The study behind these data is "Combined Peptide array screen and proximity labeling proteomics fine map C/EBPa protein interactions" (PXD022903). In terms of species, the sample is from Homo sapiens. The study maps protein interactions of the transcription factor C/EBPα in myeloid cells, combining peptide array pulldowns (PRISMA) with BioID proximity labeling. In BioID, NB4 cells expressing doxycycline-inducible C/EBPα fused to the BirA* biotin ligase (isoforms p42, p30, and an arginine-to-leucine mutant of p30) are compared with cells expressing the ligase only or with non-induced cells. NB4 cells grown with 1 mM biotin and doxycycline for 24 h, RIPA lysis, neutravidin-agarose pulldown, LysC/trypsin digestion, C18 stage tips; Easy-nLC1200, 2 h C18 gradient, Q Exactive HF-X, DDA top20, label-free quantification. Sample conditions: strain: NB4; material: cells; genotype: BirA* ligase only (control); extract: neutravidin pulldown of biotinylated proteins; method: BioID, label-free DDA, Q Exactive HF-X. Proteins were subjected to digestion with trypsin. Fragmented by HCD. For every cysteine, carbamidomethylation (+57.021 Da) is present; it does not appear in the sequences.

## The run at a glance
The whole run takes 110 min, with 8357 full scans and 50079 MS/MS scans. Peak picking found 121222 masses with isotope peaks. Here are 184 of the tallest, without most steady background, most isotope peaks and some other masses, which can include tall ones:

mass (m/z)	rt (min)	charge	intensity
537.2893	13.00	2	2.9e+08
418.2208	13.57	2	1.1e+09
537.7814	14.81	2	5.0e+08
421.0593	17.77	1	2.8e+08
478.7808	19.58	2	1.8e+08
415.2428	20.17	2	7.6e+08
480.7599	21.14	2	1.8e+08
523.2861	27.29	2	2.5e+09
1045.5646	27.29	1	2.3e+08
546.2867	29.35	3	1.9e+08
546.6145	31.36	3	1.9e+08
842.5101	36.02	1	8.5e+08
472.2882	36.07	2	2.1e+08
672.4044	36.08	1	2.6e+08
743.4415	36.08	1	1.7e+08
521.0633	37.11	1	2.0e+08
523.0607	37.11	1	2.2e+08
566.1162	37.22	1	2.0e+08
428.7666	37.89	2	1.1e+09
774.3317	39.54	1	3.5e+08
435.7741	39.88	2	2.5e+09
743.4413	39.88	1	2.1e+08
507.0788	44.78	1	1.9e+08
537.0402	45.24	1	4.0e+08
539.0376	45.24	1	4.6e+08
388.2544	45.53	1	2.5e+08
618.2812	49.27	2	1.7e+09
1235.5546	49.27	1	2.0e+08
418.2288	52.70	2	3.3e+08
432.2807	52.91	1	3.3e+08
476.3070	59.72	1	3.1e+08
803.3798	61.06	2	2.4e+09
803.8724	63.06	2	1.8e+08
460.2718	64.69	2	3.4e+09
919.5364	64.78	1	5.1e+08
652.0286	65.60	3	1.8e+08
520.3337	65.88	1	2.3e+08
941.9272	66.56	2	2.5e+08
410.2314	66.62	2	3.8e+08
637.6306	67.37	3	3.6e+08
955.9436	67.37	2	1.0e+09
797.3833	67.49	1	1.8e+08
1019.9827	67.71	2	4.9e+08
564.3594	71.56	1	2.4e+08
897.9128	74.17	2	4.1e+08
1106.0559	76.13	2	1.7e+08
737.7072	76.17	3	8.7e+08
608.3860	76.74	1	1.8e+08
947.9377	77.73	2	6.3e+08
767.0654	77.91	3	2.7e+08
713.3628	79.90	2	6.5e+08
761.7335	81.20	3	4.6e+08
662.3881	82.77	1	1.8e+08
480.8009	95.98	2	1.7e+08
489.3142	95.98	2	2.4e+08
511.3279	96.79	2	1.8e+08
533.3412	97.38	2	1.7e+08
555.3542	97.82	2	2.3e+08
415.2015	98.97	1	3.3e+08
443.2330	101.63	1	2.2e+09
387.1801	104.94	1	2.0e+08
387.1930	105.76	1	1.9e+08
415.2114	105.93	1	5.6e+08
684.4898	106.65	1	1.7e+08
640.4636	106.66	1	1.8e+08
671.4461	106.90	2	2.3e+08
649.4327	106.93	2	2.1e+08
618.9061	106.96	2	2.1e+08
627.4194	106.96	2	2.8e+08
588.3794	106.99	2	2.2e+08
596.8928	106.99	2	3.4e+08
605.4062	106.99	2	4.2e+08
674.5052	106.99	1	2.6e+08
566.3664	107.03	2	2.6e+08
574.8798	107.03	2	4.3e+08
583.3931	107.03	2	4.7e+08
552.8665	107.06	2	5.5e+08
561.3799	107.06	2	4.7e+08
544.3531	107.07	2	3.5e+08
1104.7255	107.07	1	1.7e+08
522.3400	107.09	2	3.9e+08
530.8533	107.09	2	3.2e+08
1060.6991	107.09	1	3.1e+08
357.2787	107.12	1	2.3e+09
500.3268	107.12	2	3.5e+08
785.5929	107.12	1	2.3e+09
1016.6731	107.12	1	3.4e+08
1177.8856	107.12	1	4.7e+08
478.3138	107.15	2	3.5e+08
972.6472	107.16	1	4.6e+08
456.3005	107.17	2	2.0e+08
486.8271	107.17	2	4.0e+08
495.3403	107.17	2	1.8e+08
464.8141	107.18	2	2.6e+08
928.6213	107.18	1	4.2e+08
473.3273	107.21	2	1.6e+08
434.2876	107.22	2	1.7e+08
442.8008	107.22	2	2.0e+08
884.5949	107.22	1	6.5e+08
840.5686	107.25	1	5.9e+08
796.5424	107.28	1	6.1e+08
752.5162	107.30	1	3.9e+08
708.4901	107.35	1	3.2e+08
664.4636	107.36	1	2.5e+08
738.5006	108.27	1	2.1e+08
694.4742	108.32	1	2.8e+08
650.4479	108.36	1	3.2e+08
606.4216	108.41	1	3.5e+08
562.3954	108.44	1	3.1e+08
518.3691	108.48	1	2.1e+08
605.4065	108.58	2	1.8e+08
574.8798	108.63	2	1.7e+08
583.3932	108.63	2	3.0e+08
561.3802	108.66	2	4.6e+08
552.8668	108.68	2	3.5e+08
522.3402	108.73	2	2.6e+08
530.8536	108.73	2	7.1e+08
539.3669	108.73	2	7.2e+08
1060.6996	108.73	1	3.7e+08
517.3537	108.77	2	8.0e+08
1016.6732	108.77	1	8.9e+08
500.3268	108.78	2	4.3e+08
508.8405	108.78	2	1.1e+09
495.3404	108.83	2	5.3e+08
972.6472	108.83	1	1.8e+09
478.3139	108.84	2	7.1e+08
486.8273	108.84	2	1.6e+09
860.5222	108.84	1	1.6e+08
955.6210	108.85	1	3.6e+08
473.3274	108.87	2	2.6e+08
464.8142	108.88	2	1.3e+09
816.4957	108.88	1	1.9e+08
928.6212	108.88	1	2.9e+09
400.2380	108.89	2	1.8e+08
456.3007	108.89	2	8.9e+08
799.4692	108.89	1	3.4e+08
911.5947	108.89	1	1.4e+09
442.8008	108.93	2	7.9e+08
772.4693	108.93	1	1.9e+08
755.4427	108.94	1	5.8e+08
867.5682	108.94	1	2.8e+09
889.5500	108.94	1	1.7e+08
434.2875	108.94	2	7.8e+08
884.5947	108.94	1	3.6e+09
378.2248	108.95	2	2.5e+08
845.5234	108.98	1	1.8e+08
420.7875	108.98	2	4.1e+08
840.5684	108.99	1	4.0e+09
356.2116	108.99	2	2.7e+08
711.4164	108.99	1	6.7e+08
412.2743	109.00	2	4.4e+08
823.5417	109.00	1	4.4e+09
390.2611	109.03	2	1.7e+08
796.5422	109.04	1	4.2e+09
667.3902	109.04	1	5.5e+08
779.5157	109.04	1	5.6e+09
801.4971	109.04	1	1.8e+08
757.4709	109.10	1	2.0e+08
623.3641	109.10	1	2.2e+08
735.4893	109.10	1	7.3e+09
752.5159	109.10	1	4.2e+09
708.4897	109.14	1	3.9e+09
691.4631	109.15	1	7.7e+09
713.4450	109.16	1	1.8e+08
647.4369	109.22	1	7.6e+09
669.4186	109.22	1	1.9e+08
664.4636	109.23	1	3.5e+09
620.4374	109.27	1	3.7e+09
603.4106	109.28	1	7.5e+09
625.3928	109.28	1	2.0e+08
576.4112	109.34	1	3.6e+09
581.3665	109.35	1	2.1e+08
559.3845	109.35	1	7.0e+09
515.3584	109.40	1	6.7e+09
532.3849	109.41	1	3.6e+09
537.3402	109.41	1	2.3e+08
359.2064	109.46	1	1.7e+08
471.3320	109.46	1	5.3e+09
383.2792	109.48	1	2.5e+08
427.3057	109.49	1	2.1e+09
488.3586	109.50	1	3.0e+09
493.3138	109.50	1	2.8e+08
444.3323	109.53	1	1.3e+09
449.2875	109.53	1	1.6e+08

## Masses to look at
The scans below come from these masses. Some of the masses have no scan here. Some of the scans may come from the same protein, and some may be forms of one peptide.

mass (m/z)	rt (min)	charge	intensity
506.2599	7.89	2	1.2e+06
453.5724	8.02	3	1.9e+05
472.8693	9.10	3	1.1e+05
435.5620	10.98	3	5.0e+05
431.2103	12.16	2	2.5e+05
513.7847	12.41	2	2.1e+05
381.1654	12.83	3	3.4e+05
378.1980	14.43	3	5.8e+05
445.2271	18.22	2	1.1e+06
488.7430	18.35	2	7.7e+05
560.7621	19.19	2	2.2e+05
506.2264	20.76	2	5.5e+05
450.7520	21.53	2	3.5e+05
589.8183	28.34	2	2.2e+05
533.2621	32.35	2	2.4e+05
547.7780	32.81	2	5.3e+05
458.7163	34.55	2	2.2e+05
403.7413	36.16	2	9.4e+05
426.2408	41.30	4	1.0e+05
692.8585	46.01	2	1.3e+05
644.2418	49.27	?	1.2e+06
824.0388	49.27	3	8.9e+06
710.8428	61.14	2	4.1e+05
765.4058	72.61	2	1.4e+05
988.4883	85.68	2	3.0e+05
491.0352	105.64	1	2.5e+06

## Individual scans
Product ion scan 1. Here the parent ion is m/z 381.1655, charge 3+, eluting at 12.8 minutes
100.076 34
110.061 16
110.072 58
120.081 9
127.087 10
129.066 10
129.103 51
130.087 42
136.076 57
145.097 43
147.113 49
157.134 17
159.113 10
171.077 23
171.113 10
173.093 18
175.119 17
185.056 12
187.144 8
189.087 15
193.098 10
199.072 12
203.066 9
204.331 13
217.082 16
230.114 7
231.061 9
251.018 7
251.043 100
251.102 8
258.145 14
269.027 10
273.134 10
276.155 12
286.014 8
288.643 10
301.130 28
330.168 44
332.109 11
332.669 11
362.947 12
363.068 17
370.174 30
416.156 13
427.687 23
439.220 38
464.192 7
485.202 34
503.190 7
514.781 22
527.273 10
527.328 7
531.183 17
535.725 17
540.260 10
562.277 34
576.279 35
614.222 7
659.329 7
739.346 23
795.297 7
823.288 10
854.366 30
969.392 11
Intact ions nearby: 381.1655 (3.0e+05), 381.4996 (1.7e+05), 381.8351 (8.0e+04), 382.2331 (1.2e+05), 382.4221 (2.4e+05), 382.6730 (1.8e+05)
Ions assigned: imm. H at 110.07, y1-H2O at 129.10, y1-NH3 at 130.09, imm. Y at 136.08, a2 at 145.10, y1 at 147.11, b2 at 173.09, internal TD-CO at 189.09, internal TD-H2O at 199.07, internal DD-CO at 203.07, internal TD at 217.08, internal DD at 231.06, y2-H2O at 258.15, internal YH-CO at 273.13, y2 at 276.16, y4++ at 288.64, internal YH at 301.13, internal TDD at 332.11, y5++ at 370.17, internal DYH at 416.16, y6++ at 427.69, y3 at 439.22, internal YHY at 464.19, y7++ at 485.20, internal DDYH at 531.18, y8++ at 535.73, y4 at 576.28, y5 at 739.35, y6 at 854.37, y7 at 969.39
Call: ATDDYHYEK (very strong)

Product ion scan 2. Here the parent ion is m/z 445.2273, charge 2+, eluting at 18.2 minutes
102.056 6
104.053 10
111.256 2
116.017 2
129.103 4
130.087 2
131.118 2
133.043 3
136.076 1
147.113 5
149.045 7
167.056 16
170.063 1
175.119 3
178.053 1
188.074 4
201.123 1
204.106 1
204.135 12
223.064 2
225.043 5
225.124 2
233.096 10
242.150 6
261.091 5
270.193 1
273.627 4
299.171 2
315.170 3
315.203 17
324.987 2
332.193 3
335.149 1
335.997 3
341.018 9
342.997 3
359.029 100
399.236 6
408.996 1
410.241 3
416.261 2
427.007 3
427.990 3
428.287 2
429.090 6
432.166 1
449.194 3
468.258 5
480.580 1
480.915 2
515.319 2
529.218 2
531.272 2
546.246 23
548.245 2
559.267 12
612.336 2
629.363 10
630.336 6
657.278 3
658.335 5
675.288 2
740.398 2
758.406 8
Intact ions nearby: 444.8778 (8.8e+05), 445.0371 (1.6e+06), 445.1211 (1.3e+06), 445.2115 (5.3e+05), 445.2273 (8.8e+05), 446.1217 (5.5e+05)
Ions assigned: imm. E at 102.06, imm. M at 104.05, y1-H2O at 129.10, y1-NH3 at 130.09, y1 at 147.11, y2-NH3 at 201.12, a2 at 233.10, b2 at 261.09, internal NSL at 315.17, y3 at 315.20, y4 at 428.29, y5 at 515.32, y6-NH3 at 612.34, y6 at 629.36, y7-H2O at 740.40, y7 at 758.41
Call: MENSLPAK (very strong)

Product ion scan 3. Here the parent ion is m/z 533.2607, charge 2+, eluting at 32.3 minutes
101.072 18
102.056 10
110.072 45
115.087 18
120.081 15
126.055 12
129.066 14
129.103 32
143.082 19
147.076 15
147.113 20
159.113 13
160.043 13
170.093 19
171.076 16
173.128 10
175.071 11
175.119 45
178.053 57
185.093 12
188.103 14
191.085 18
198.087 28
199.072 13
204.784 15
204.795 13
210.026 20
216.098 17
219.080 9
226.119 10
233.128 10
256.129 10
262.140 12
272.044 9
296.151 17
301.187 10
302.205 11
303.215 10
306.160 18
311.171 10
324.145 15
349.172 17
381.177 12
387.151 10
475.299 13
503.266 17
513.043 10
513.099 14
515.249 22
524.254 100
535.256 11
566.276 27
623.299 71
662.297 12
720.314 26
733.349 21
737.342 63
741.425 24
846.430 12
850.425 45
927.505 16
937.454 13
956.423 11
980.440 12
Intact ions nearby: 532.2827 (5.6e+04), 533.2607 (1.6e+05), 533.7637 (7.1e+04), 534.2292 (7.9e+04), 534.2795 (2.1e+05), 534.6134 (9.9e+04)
Ions assigned: a1 at 101.07, y1 at 175.12, a2 at 188.10, b2-H2O at 198.09, b2-NH3 at 199.07, b2 at 216.10, a3 at 301.19, y2 at 306.16, b3-H2O at 311.17, p-H2O++ at 524.25, y4 at 566.28, y5 at 623.30, y6-NH3 at 720.31, y6 at 737.34, y7 at 850.43, y8 at 937.45
Call: QSLNGPYMR (very strong)

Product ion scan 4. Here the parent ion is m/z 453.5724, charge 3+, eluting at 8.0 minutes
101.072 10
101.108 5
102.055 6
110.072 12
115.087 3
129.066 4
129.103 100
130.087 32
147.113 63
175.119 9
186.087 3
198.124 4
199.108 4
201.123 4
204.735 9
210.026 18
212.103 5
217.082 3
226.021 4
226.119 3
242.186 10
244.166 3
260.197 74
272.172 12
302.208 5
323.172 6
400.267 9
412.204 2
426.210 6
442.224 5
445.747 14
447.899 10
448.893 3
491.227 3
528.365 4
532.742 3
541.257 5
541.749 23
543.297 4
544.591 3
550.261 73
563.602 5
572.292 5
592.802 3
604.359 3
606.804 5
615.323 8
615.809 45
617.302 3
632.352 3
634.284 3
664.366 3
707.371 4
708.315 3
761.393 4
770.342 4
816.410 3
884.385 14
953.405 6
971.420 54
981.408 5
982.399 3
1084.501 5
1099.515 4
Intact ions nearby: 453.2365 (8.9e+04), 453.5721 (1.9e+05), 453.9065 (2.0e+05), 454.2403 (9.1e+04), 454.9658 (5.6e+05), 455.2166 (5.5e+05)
Ions assigned: a1 at 101.11, imm. E at 102.06, y1-H2O at 129.10, y1-NH3 at 130.09, y1 at 147.11, b2-H2O at 198.12, b2-NH3 at 199.11, internal PN at 212.10, internal TD at 217.08, y2-H2O at 242.19, y2 at 260.20, b8++ at 442.22, p-NH3+++ at 447.90, b10-H2O++ at 541.26, b10-NH3++ at 541.75, b5 at 543.30, b10++ at 550.26, y10++ at 572.29, b11++ at 606.80, y11++ at 615.81, y7 at 816.41, b10 at 1099.52
Call: KSNGRPNETDIK (very strong)

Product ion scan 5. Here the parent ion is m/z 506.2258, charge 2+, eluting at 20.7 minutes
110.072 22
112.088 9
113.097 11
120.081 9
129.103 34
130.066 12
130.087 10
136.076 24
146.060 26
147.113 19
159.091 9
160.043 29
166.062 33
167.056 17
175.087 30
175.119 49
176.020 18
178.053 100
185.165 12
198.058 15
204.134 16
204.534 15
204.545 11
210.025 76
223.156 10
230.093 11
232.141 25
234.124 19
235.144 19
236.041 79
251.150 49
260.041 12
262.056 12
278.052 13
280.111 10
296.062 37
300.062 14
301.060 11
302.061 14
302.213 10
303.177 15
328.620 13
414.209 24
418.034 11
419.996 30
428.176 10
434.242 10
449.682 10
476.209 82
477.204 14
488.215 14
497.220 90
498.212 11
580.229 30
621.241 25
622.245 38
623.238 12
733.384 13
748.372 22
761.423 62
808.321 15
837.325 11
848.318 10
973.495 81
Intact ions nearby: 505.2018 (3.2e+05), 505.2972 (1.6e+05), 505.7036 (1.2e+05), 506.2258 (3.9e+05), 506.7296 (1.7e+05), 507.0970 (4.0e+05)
Ions assigned: imm. H at 110.07, imm. R-NH3 at 112.09, y1 at 175.12, y2 at 303.18, y3-H2O at 414.21, p-H2O++ at 497.22, b5 at 580.23, b7 at 837.33
Call: HGPQCEQR (strong)

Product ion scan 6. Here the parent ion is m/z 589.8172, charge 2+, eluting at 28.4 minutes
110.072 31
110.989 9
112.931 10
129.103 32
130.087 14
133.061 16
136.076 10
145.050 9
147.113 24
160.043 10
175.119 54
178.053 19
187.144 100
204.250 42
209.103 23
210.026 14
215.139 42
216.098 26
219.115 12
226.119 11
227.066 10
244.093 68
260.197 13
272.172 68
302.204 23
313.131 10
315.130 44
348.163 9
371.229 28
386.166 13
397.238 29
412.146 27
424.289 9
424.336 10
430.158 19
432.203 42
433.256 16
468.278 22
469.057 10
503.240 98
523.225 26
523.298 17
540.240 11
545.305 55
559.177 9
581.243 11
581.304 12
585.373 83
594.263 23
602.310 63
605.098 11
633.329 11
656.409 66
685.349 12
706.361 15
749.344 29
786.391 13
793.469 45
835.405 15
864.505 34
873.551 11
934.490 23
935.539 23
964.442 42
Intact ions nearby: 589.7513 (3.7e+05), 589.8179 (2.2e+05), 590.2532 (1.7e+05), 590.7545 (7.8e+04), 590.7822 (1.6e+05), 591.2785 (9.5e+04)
Ions assigned: imm. H at 110.07, y1 at 175.12, a2 at 216.10, b2-NH3 at 227.07, b2 at 244.09, b3 at 315.13, b4 at 386.17, y7++ at 397.24, y9++ at 468.28, b5 at 523.23, y10-H2O++ at 523.30, p-NH3++ at 581.30, y5 at 585.37, b6 at 594.26, y6 at 656.41, y7 at 793.47, y8 at 864.51, y9 at 935.54
Call: DQAAHAPVTLR (very strong)

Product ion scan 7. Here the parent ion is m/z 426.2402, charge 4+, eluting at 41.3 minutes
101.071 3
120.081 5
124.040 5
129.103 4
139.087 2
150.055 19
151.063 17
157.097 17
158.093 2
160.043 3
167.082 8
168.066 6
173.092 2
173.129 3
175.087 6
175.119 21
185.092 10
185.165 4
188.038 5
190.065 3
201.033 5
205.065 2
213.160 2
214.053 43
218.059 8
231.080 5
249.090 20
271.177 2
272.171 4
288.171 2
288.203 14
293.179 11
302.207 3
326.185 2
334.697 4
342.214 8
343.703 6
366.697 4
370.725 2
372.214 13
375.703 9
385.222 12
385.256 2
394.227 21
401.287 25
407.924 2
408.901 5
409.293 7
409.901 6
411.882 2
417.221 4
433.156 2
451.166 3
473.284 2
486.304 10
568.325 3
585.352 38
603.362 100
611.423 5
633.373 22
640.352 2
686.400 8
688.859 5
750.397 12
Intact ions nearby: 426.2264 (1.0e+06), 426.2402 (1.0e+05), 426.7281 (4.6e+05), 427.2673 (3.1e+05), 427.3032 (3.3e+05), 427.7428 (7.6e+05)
Ions assigned: none
Call: none found

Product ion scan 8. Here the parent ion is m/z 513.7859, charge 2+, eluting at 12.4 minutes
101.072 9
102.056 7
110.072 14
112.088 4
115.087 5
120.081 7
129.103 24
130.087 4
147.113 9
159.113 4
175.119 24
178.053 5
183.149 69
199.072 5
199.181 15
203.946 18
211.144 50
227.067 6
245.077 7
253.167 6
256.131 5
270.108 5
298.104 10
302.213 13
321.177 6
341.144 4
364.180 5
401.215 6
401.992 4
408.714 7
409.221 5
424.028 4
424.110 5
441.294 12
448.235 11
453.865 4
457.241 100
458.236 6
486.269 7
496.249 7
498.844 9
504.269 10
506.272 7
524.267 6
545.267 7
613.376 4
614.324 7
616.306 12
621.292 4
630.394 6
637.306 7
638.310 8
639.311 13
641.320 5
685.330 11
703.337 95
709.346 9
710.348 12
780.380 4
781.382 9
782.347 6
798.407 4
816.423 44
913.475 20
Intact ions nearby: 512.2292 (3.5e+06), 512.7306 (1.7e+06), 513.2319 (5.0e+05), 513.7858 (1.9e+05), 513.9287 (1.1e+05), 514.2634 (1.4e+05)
Ions assigned: imm. H at 110.07, y1-H2O at 129.10, y1-NH3 at 130.09, y1 at 147.11, a2 at 183.15, b2 at 211.14, y3 at 321.18, y8++ at 408.71, y9-H2O++ at 448.24, y9++ at 457.24, y4 at 458.24, y5 at 545.27, y6 at 616.31, y7-H2O at 685.33, y7 at 703.34, y8-H2O at 798.41, y8 at 816.42, y9 at 913.48
Call: LPISASHSSK (very strong)

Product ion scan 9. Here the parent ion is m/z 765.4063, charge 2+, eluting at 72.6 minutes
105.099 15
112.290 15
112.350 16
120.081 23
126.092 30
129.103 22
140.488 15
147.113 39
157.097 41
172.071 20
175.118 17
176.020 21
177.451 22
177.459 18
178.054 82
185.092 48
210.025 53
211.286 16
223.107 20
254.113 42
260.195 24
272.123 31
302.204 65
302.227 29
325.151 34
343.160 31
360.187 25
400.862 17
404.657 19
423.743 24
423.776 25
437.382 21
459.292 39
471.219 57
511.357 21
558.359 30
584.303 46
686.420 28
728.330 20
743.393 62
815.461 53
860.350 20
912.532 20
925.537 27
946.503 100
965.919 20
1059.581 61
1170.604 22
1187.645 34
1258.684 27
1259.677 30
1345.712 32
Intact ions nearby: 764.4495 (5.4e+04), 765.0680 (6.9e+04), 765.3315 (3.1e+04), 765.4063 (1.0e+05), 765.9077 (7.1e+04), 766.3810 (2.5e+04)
Ions assigned: y1-H2O at 129.10, y1 at 147.11, a2 at 157.10, b2 at 185.09, b3-H2O at 254.11, y2 at 260.20, b3 at 272.12, b4-H2O at 325.15, b4 at 343.16, y4 at 459.29, b5 at 471.22, y5 at 558.36, b6 at 584.30, y6 at 686.42, y7 at 815.46, y8 at 946.50, y9 at 1059.58, y10 at 1187.65, y11 at 1258.68, y11 isotope at 1259.68, y12 at 1345.71
Call: SPSAQLMEQVAQLK (very strong)

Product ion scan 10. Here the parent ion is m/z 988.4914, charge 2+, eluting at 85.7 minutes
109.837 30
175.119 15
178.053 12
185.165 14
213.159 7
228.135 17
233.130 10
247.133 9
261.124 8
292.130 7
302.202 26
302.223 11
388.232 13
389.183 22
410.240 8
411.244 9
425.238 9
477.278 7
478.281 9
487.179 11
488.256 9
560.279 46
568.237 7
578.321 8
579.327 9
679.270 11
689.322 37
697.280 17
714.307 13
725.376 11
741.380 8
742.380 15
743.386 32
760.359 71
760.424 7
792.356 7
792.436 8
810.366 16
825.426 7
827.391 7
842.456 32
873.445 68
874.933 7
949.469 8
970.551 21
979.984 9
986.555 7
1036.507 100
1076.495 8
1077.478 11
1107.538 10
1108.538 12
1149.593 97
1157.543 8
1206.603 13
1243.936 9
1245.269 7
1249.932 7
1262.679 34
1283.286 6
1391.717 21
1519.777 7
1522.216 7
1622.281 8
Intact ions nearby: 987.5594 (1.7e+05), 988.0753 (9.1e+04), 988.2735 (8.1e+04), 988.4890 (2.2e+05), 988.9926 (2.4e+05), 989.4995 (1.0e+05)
Ions assigned: none
Call: unidentified

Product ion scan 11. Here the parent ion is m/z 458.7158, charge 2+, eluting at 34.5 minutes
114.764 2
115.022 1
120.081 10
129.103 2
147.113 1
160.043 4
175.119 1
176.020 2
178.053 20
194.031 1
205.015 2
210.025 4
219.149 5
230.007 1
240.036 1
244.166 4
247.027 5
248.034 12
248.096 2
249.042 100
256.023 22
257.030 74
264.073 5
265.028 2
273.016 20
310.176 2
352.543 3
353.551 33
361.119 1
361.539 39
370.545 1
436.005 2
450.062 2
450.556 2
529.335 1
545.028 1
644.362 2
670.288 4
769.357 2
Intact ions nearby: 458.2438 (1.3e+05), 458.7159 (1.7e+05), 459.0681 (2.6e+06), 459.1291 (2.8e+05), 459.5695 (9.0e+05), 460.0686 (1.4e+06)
Ions assigned: imm. F at 120.08, y1-H2O at 129.10, y1 at 147.11, a2 at 219.15, y2 at 310.18, y5 at 670.29, y6 at 769.36
Call: FVDNMYK (strong)

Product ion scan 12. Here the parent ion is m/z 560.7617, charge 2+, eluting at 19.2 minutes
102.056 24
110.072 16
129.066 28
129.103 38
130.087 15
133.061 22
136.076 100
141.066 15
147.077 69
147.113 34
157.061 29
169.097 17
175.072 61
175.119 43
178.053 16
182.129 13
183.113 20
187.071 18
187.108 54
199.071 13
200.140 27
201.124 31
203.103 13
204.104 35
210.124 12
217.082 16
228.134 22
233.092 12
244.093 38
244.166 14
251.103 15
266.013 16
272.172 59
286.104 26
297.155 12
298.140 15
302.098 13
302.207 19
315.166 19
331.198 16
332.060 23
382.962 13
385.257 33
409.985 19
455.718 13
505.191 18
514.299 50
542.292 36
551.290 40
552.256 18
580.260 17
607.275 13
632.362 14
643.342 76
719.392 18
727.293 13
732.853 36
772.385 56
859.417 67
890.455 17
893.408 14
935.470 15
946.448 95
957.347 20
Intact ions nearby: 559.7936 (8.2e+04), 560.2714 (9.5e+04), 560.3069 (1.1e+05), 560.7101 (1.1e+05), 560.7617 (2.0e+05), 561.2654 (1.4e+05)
Ions assigned: imm. E at 102.06, a2 at 147.08, b2-H2O at 157.06, b2 at 175.07, y1 at 175.12, b3-H2O at 244.09, y2 at 272.17, y3 at 385.26, y4 at 514.30, y5 at 643.34, y6 at 772.39, y7 at 859.42, y8 at 946.45
Call: SSSSEEELPR (very strong)

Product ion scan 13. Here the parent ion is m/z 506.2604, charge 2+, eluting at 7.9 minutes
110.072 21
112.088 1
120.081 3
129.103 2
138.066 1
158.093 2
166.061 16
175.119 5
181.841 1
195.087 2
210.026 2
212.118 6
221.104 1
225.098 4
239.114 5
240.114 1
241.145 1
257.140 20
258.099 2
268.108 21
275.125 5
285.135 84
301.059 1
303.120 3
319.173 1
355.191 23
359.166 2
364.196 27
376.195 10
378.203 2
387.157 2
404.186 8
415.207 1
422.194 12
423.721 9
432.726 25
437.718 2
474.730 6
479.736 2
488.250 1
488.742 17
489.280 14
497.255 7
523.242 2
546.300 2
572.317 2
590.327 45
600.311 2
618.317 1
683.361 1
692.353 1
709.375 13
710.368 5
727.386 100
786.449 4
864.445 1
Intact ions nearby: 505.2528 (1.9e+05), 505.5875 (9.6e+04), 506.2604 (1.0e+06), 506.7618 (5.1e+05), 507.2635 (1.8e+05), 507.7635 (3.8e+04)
Ions assigned: imm. H at 110.07, imm. R-NH3 at 112.09, imm. F at 120.08, y1-NH3 at 158.09, y1 at 175.12, internal HT-H2O at 221.10, internal HT at 239.11, a2 at 257.14, internal HH at 275.13, b2 at 285.14, y3 at 319.17, y7-H2O++ at 355.19, y4-NH3 at 359.17, y7++ at 364.20, y4 at 376.20, b3-H2O at 404.19, b3 at 422.19, y8-H2O++ at 423.72, y8++ at 432.73, y5 at 489.28, p-H2O++ at 497.26, b4 at 523.24, y6-H2O at 572.32, y6 at 590.33, b5-H2O at 618.32, y7-H2O at 709.38, y7 at 727.39, y8 at 864.45
Call: FHHTIGGSR (very strong)

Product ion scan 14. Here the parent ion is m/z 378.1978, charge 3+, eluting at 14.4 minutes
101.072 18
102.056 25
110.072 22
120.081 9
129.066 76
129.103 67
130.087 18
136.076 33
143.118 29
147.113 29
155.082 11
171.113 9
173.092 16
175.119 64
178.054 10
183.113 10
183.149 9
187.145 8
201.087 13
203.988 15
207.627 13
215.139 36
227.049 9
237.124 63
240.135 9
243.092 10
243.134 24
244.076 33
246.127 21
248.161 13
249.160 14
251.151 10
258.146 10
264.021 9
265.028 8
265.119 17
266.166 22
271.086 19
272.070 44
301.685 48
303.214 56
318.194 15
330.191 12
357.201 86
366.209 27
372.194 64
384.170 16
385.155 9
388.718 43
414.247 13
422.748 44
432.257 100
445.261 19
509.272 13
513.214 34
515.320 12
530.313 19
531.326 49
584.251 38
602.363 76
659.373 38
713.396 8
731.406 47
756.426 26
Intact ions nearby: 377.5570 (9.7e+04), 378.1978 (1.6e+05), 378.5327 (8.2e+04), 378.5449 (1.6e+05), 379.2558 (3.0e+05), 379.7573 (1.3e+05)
Ions assigned: a1 at 101.07, imm. E at 102.06, internal AV-CO at 143.12, internal AV at 171.11, internal EA-CO at 173.09, y1 at 175.12, internal EA at 201.09, y3-H2O++ at 207.63, internal IE-CO at 215.14, internal EK-H2O at 240.14, internal IE at 243.13, internal EK at 258.15, y4++ at 266.17, b2-H2O at 271.09, b2-NH3 at 272.07, y5++ at 301.69, y2 at 303.21, y6-H2O++ at 357.20, y6++ at 366.21, p-H2O+++ at 372.19, b3-H2O at 384.17, b3-NH3 at 385.16, y3-H2O at 414.25, y7++ at 422.75, y3 at 432.26, b4-H2O at 513.21, y4 at 531.33, b5-H2O at 584.25, y5 at 602.36, y6-H2O at 713.40, y6 at 731.41
Call: QCIEAVEKR (very strong)

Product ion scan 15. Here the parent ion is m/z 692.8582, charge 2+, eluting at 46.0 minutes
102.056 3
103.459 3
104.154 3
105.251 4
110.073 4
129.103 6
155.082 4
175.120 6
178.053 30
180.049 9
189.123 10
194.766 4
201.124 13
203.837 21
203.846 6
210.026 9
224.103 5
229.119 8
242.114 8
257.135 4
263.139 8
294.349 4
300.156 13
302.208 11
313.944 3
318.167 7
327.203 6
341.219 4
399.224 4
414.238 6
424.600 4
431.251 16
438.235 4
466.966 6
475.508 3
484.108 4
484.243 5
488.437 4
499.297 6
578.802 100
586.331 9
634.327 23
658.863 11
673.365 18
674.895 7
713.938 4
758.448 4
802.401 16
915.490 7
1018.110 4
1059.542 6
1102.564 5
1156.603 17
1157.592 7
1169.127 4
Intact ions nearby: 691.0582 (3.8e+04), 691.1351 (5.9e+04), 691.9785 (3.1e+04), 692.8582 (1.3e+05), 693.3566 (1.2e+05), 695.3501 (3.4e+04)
Ions assigned: imm. E at 102.06, internal PG at 155.08, y1 at 175.12, a2 at 201.12, internal PGS-H2O at 224.10, b2 at 229.12, internal PGS at 242.11, internal PGSLE at 484.24, y5 at 499.30, y12++ at 578.80, y6 at 586.33, y13-H2O++ at 634.33, y7 at 673.37, y8 at 802.40, y9 at 915.49, y11 at 1059.54, y12 at 1156.60
Call: VEPGSLESSPGLGR (very strong)

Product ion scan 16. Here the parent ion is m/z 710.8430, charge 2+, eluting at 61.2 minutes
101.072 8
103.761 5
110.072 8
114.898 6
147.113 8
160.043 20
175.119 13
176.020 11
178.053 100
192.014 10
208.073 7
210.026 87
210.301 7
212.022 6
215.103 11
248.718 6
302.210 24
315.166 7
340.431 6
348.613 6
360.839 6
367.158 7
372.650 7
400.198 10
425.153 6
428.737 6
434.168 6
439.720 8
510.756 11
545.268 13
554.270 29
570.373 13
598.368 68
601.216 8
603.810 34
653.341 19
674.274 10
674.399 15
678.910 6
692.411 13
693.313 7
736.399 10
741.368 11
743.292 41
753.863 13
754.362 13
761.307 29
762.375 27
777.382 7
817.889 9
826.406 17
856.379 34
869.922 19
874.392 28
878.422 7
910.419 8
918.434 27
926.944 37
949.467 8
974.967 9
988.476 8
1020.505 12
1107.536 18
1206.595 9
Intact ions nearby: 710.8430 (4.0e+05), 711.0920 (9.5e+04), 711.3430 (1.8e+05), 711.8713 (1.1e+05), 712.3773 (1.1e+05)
Ions assigned: none
Call: none found

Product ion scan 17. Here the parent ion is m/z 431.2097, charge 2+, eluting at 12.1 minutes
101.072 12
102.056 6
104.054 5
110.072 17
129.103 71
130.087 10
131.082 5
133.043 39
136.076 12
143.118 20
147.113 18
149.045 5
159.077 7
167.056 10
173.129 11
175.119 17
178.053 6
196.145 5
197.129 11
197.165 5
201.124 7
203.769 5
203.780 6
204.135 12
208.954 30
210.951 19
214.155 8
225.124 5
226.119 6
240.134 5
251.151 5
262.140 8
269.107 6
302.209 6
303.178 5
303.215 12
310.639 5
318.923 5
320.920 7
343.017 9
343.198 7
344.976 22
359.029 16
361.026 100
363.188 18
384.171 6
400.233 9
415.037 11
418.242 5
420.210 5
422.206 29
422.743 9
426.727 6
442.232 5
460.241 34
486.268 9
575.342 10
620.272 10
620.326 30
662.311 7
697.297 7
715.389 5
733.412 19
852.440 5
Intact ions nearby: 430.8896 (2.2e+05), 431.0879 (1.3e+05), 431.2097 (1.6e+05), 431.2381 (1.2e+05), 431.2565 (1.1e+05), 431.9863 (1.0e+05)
Ions assigned: a1 at 101.07, y1-H2O at 129.10, y1-NH3 at 130.09, imm. C(cam) at 133.04, y1 at 147.11, a2 at 214.16, b2-NH3 at 225.12, y2 at 262.14, y5++ at 310.64, y3 at 363.19, b3-H2O at 384.17, p-H2O++ at 422.21, y4-H2O at 442.23, y4 at 460.24, y5 at 620.27, b6-H2O at 697.30
Call: QLCPTDK (very strong)

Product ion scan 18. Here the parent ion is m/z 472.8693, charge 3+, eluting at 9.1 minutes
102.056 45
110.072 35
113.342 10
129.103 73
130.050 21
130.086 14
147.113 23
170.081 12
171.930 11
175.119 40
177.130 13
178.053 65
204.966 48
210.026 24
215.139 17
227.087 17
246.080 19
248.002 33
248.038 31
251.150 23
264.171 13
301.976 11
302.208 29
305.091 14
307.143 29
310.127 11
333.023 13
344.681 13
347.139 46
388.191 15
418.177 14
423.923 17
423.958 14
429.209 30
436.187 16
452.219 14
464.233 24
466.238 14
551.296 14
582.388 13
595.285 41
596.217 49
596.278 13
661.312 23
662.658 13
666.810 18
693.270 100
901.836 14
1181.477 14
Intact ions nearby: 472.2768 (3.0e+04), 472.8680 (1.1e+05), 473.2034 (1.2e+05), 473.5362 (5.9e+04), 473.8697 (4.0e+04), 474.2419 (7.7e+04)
Ions assigned: imm. E at 102.06, imm. H at 110.07, y1-H2O at 129.10, y1-NH3 at 130.09, y1 at 147.11, b2 at 251.15, y2 at 307.14, y5++ at 347.14, y3-H2O at 418.18, y3 at 436.19, b4 at 466.24, b5 at 595.29, y4 at 596.22, y5 at 693.27
Call: IHSQEEPCECK (very strong)

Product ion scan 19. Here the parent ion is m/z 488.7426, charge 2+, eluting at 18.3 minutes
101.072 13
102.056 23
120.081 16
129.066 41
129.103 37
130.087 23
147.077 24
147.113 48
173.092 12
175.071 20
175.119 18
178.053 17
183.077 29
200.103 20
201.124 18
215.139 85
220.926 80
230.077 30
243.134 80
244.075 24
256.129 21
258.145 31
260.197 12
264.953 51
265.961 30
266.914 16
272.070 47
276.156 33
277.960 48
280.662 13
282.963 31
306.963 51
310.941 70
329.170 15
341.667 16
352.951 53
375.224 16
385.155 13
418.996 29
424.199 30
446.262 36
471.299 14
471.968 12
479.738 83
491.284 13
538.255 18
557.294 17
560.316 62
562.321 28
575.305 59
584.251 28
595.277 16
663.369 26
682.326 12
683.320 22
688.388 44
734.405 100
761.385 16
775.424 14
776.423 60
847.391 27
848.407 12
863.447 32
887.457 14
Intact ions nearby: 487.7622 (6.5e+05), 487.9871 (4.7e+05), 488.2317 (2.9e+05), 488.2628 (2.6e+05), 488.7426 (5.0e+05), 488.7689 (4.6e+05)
Relative to scan 14, the neutral mass is about 156.10 Da lighter. Shifted by that mass: scan 14's y2 to 147.11 (y1 here), y3 to 276.16 (y2 here), y4 to 375.22 (y3 here), y5 to 446.26 (y4 here), y6 to 575.31 (y5 here).
Ions assigned: a1 at 101.07, imm. E at 102.06, y1-H2O at 129.10, y1-NH3 at 130.09, y1 at 147.11, y2-H2O at 258.15, b2-NH3 at 272.07, y2 at 276.16, y3 at 375.22, b3-NH3 at 385.16, y4 at 446.26, p-H2O++ at 479.74, y5-H2O at 557.29, y5 at 575.31, b5-H2O at 584.25, b6-H2O at 683.32, y6 at 688.39
Call: QCIEAVEK (very strong)

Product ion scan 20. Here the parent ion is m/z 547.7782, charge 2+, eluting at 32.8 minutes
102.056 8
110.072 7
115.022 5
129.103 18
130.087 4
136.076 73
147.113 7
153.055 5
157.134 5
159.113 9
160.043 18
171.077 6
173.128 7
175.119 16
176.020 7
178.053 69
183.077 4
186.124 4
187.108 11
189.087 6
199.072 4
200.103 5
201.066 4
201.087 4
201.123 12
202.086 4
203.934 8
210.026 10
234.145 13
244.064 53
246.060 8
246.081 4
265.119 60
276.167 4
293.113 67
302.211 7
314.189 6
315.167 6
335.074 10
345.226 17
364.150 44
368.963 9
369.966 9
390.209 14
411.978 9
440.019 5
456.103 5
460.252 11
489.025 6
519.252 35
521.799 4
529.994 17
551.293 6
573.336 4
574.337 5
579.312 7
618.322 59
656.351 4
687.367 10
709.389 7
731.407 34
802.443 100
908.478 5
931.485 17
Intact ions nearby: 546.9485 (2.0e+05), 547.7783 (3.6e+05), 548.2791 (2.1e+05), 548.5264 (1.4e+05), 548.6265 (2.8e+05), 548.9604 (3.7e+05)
Ions assigned: imm. E at 102.06, imm. Y at 136.08, y1 at 175.12, internal EA-H2O at 183.08, internal EA at 201.09, a2 at 265.12, b2 at 293.11, b3 at 364.15, y3 at 390.21, y4 at 519.25, y5 at 618.32, y6 at 731.41, y7 at 802.44, y8 at 931.49
Call: YEALVETNR (very strong)

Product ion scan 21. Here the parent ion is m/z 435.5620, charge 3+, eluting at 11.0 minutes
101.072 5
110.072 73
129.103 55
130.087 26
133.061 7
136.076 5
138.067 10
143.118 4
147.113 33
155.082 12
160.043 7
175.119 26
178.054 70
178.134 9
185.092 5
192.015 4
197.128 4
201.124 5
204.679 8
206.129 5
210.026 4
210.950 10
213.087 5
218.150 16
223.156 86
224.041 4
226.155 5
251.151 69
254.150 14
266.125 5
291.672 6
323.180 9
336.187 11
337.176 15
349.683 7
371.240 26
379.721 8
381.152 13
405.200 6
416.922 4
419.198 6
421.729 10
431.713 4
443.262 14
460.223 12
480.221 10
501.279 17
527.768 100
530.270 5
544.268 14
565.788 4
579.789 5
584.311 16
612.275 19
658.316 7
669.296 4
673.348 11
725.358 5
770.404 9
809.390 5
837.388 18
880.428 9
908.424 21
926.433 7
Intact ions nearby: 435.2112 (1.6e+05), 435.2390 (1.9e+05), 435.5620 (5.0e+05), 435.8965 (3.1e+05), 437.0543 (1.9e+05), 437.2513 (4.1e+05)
Ions assigned: imm. Q at 101.07, imm. H at 110.07, y1-H2O at 129.10, y1-NH3 at 130.09, y1 at 147.11, internal GP at 155.08, internal PD-CO at 185.09, y2-NH3 at 201.12, internal PD at 213.09, y2 at 218.15, a2 at 223.16, b2 at 251.15, y8++ at 421.73, b7++ at 431.71, y5 at 443.26, b8++ at 460.22, y10++ at 527.77, b10++ at 544.27, b11++ at 579.79, y11++ at 584.31, internal PDRQD at 612.28, internal PDRQDG at 669.30
Call: HLPDRQDGPAAK (very strong)

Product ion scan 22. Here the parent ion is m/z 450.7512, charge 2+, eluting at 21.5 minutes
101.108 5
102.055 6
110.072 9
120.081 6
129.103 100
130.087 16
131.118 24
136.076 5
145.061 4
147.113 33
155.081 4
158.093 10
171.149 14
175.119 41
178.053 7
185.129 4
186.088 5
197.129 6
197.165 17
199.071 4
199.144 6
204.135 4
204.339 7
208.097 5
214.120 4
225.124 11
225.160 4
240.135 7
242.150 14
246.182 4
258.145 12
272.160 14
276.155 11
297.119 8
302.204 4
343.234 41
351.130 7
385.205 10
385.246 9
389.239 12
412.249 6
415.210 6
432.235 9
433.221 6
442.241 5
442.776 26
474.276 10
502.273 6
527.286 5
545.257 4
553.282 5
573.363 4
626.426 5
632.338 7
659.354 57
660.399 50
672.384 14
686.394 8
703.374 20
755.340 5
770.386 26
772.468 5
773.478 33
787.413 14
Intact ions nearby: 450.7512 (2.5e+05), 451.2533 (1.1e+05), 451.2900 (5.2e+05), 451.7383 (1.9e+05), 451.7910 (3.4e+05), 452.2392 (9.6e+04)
Ions assigned: imm. K at 101.11, y1-H2O at 129.10, y1-NH3 at 130.09, y1 at 147.11, b2-NH3 at 225.12, b2 at 242.15, y2 at 246.18, y3 at 343.23, p-NH3++ at 442.24, y4 at 474.28, y6 at 659.35, y7-NH3 at 770.39, y7 at 787.41
Call: LQGQMPVK (very strong)

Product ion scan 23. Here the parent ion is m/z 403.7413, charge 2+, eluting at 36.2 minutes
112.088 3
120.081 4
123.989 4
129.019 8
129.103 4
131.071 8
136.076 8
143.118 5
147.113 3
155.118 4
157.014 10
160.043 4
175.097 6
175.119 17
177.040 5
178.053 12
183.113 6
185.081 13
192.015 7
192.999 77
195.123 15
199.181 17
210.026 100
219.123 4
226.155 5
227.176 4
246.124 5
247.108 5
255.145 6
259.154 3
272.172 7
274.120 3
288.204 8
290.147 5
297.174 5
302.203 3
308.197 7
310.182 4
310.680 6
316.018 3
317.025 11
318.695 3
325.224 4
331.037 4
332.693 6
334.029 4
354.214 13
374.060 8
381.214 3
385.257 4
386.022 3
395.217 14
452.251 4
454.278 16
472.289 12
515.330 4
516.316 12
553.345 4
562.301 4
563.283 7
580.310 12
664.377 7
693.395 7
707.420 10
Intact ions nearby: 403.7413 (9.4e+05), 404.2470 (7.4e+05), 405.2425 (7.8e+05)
Ions assigned: imm. F at 120.08, y1-H2O at 129.10, y1 at 147.11, a2 at 199.18, b2 at 227.18, y3 at 381.21, y4 at 452.25, y5-H2O at 562.30, y5-NH3 at 563.28, y5 at 580.31, y6 at 693.40
Call: LLQASFK (strong)

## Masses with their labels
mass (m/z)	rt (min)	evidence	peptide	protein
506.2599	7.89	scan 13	FHHTIGGSR	RPL15
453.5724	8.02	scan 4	KSNGRPNETDIK	DNMT1
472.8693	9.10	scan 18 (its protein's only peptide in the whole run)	IHSQEEPCECK	ZSCAN26 (rests on one peptide)
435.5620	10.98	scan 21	HLPDRQDGPAAK	GPKOW
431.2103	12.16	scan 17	QLCPTDK	MYO1G
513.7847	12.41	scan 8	LPISASHSSK	NUP98
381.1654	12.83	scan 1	ATDDYHYEK	C9orf78
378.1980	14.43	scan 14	QCIEAVEKR	ARHGAP15
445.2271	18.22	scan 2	MENSLPAK	GIGYF2
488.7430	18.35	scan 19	QCIEAVEK	ARHGAP15
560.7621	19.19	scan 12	SSSSEEELPR	CARD8
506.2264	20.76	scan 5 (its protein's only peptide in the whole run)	HGPQCEQR	MEGF10 (rests on one peptide)
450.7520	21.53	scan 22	LQGQMPVK	KAT6A
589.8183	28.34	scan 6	DQAAHAPVTLR	LGALS12
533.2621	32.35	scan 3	QSLNGPYMR	KAT6A
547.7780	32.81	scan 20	YEALVETNR	-
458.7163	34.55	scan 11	FVDNMYK	GPKOW
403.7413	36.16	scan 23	LLQASFK	MAPRE2
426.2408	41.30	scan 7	unlabelled	-
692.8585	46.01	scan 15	VEPGSLESSPGLGR	LARP4B
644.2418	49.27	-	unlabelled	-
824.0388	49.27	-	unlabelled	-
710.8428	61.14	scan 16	unlabelled	-
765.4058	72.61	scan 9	SPSAQLMEQVAQLK	DCTN1
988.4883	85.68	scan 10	unlabelled	-
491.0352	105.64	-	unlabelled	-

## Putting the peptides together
- Scans 3 and 22: 2 peptides of Histone acetyltransferase KAT6A (KAT6A, Q92794). These scans cover residues 1845-1852 and 1995-2003 of its 2004 residues.
- Scans 11 and 21: 2 peptides of G-patch domain and KOW motifs-containing protein (GPKOW, Q92917). These scans cover residues 335-346 and 366-372 of its 476 residues.
- Scans 14 and 19: 2 peptides of Rho GTPase-activating protein 15 (ARHGAP15, Q53QZ3). These scans cover residues 300-308 of its 475 residues.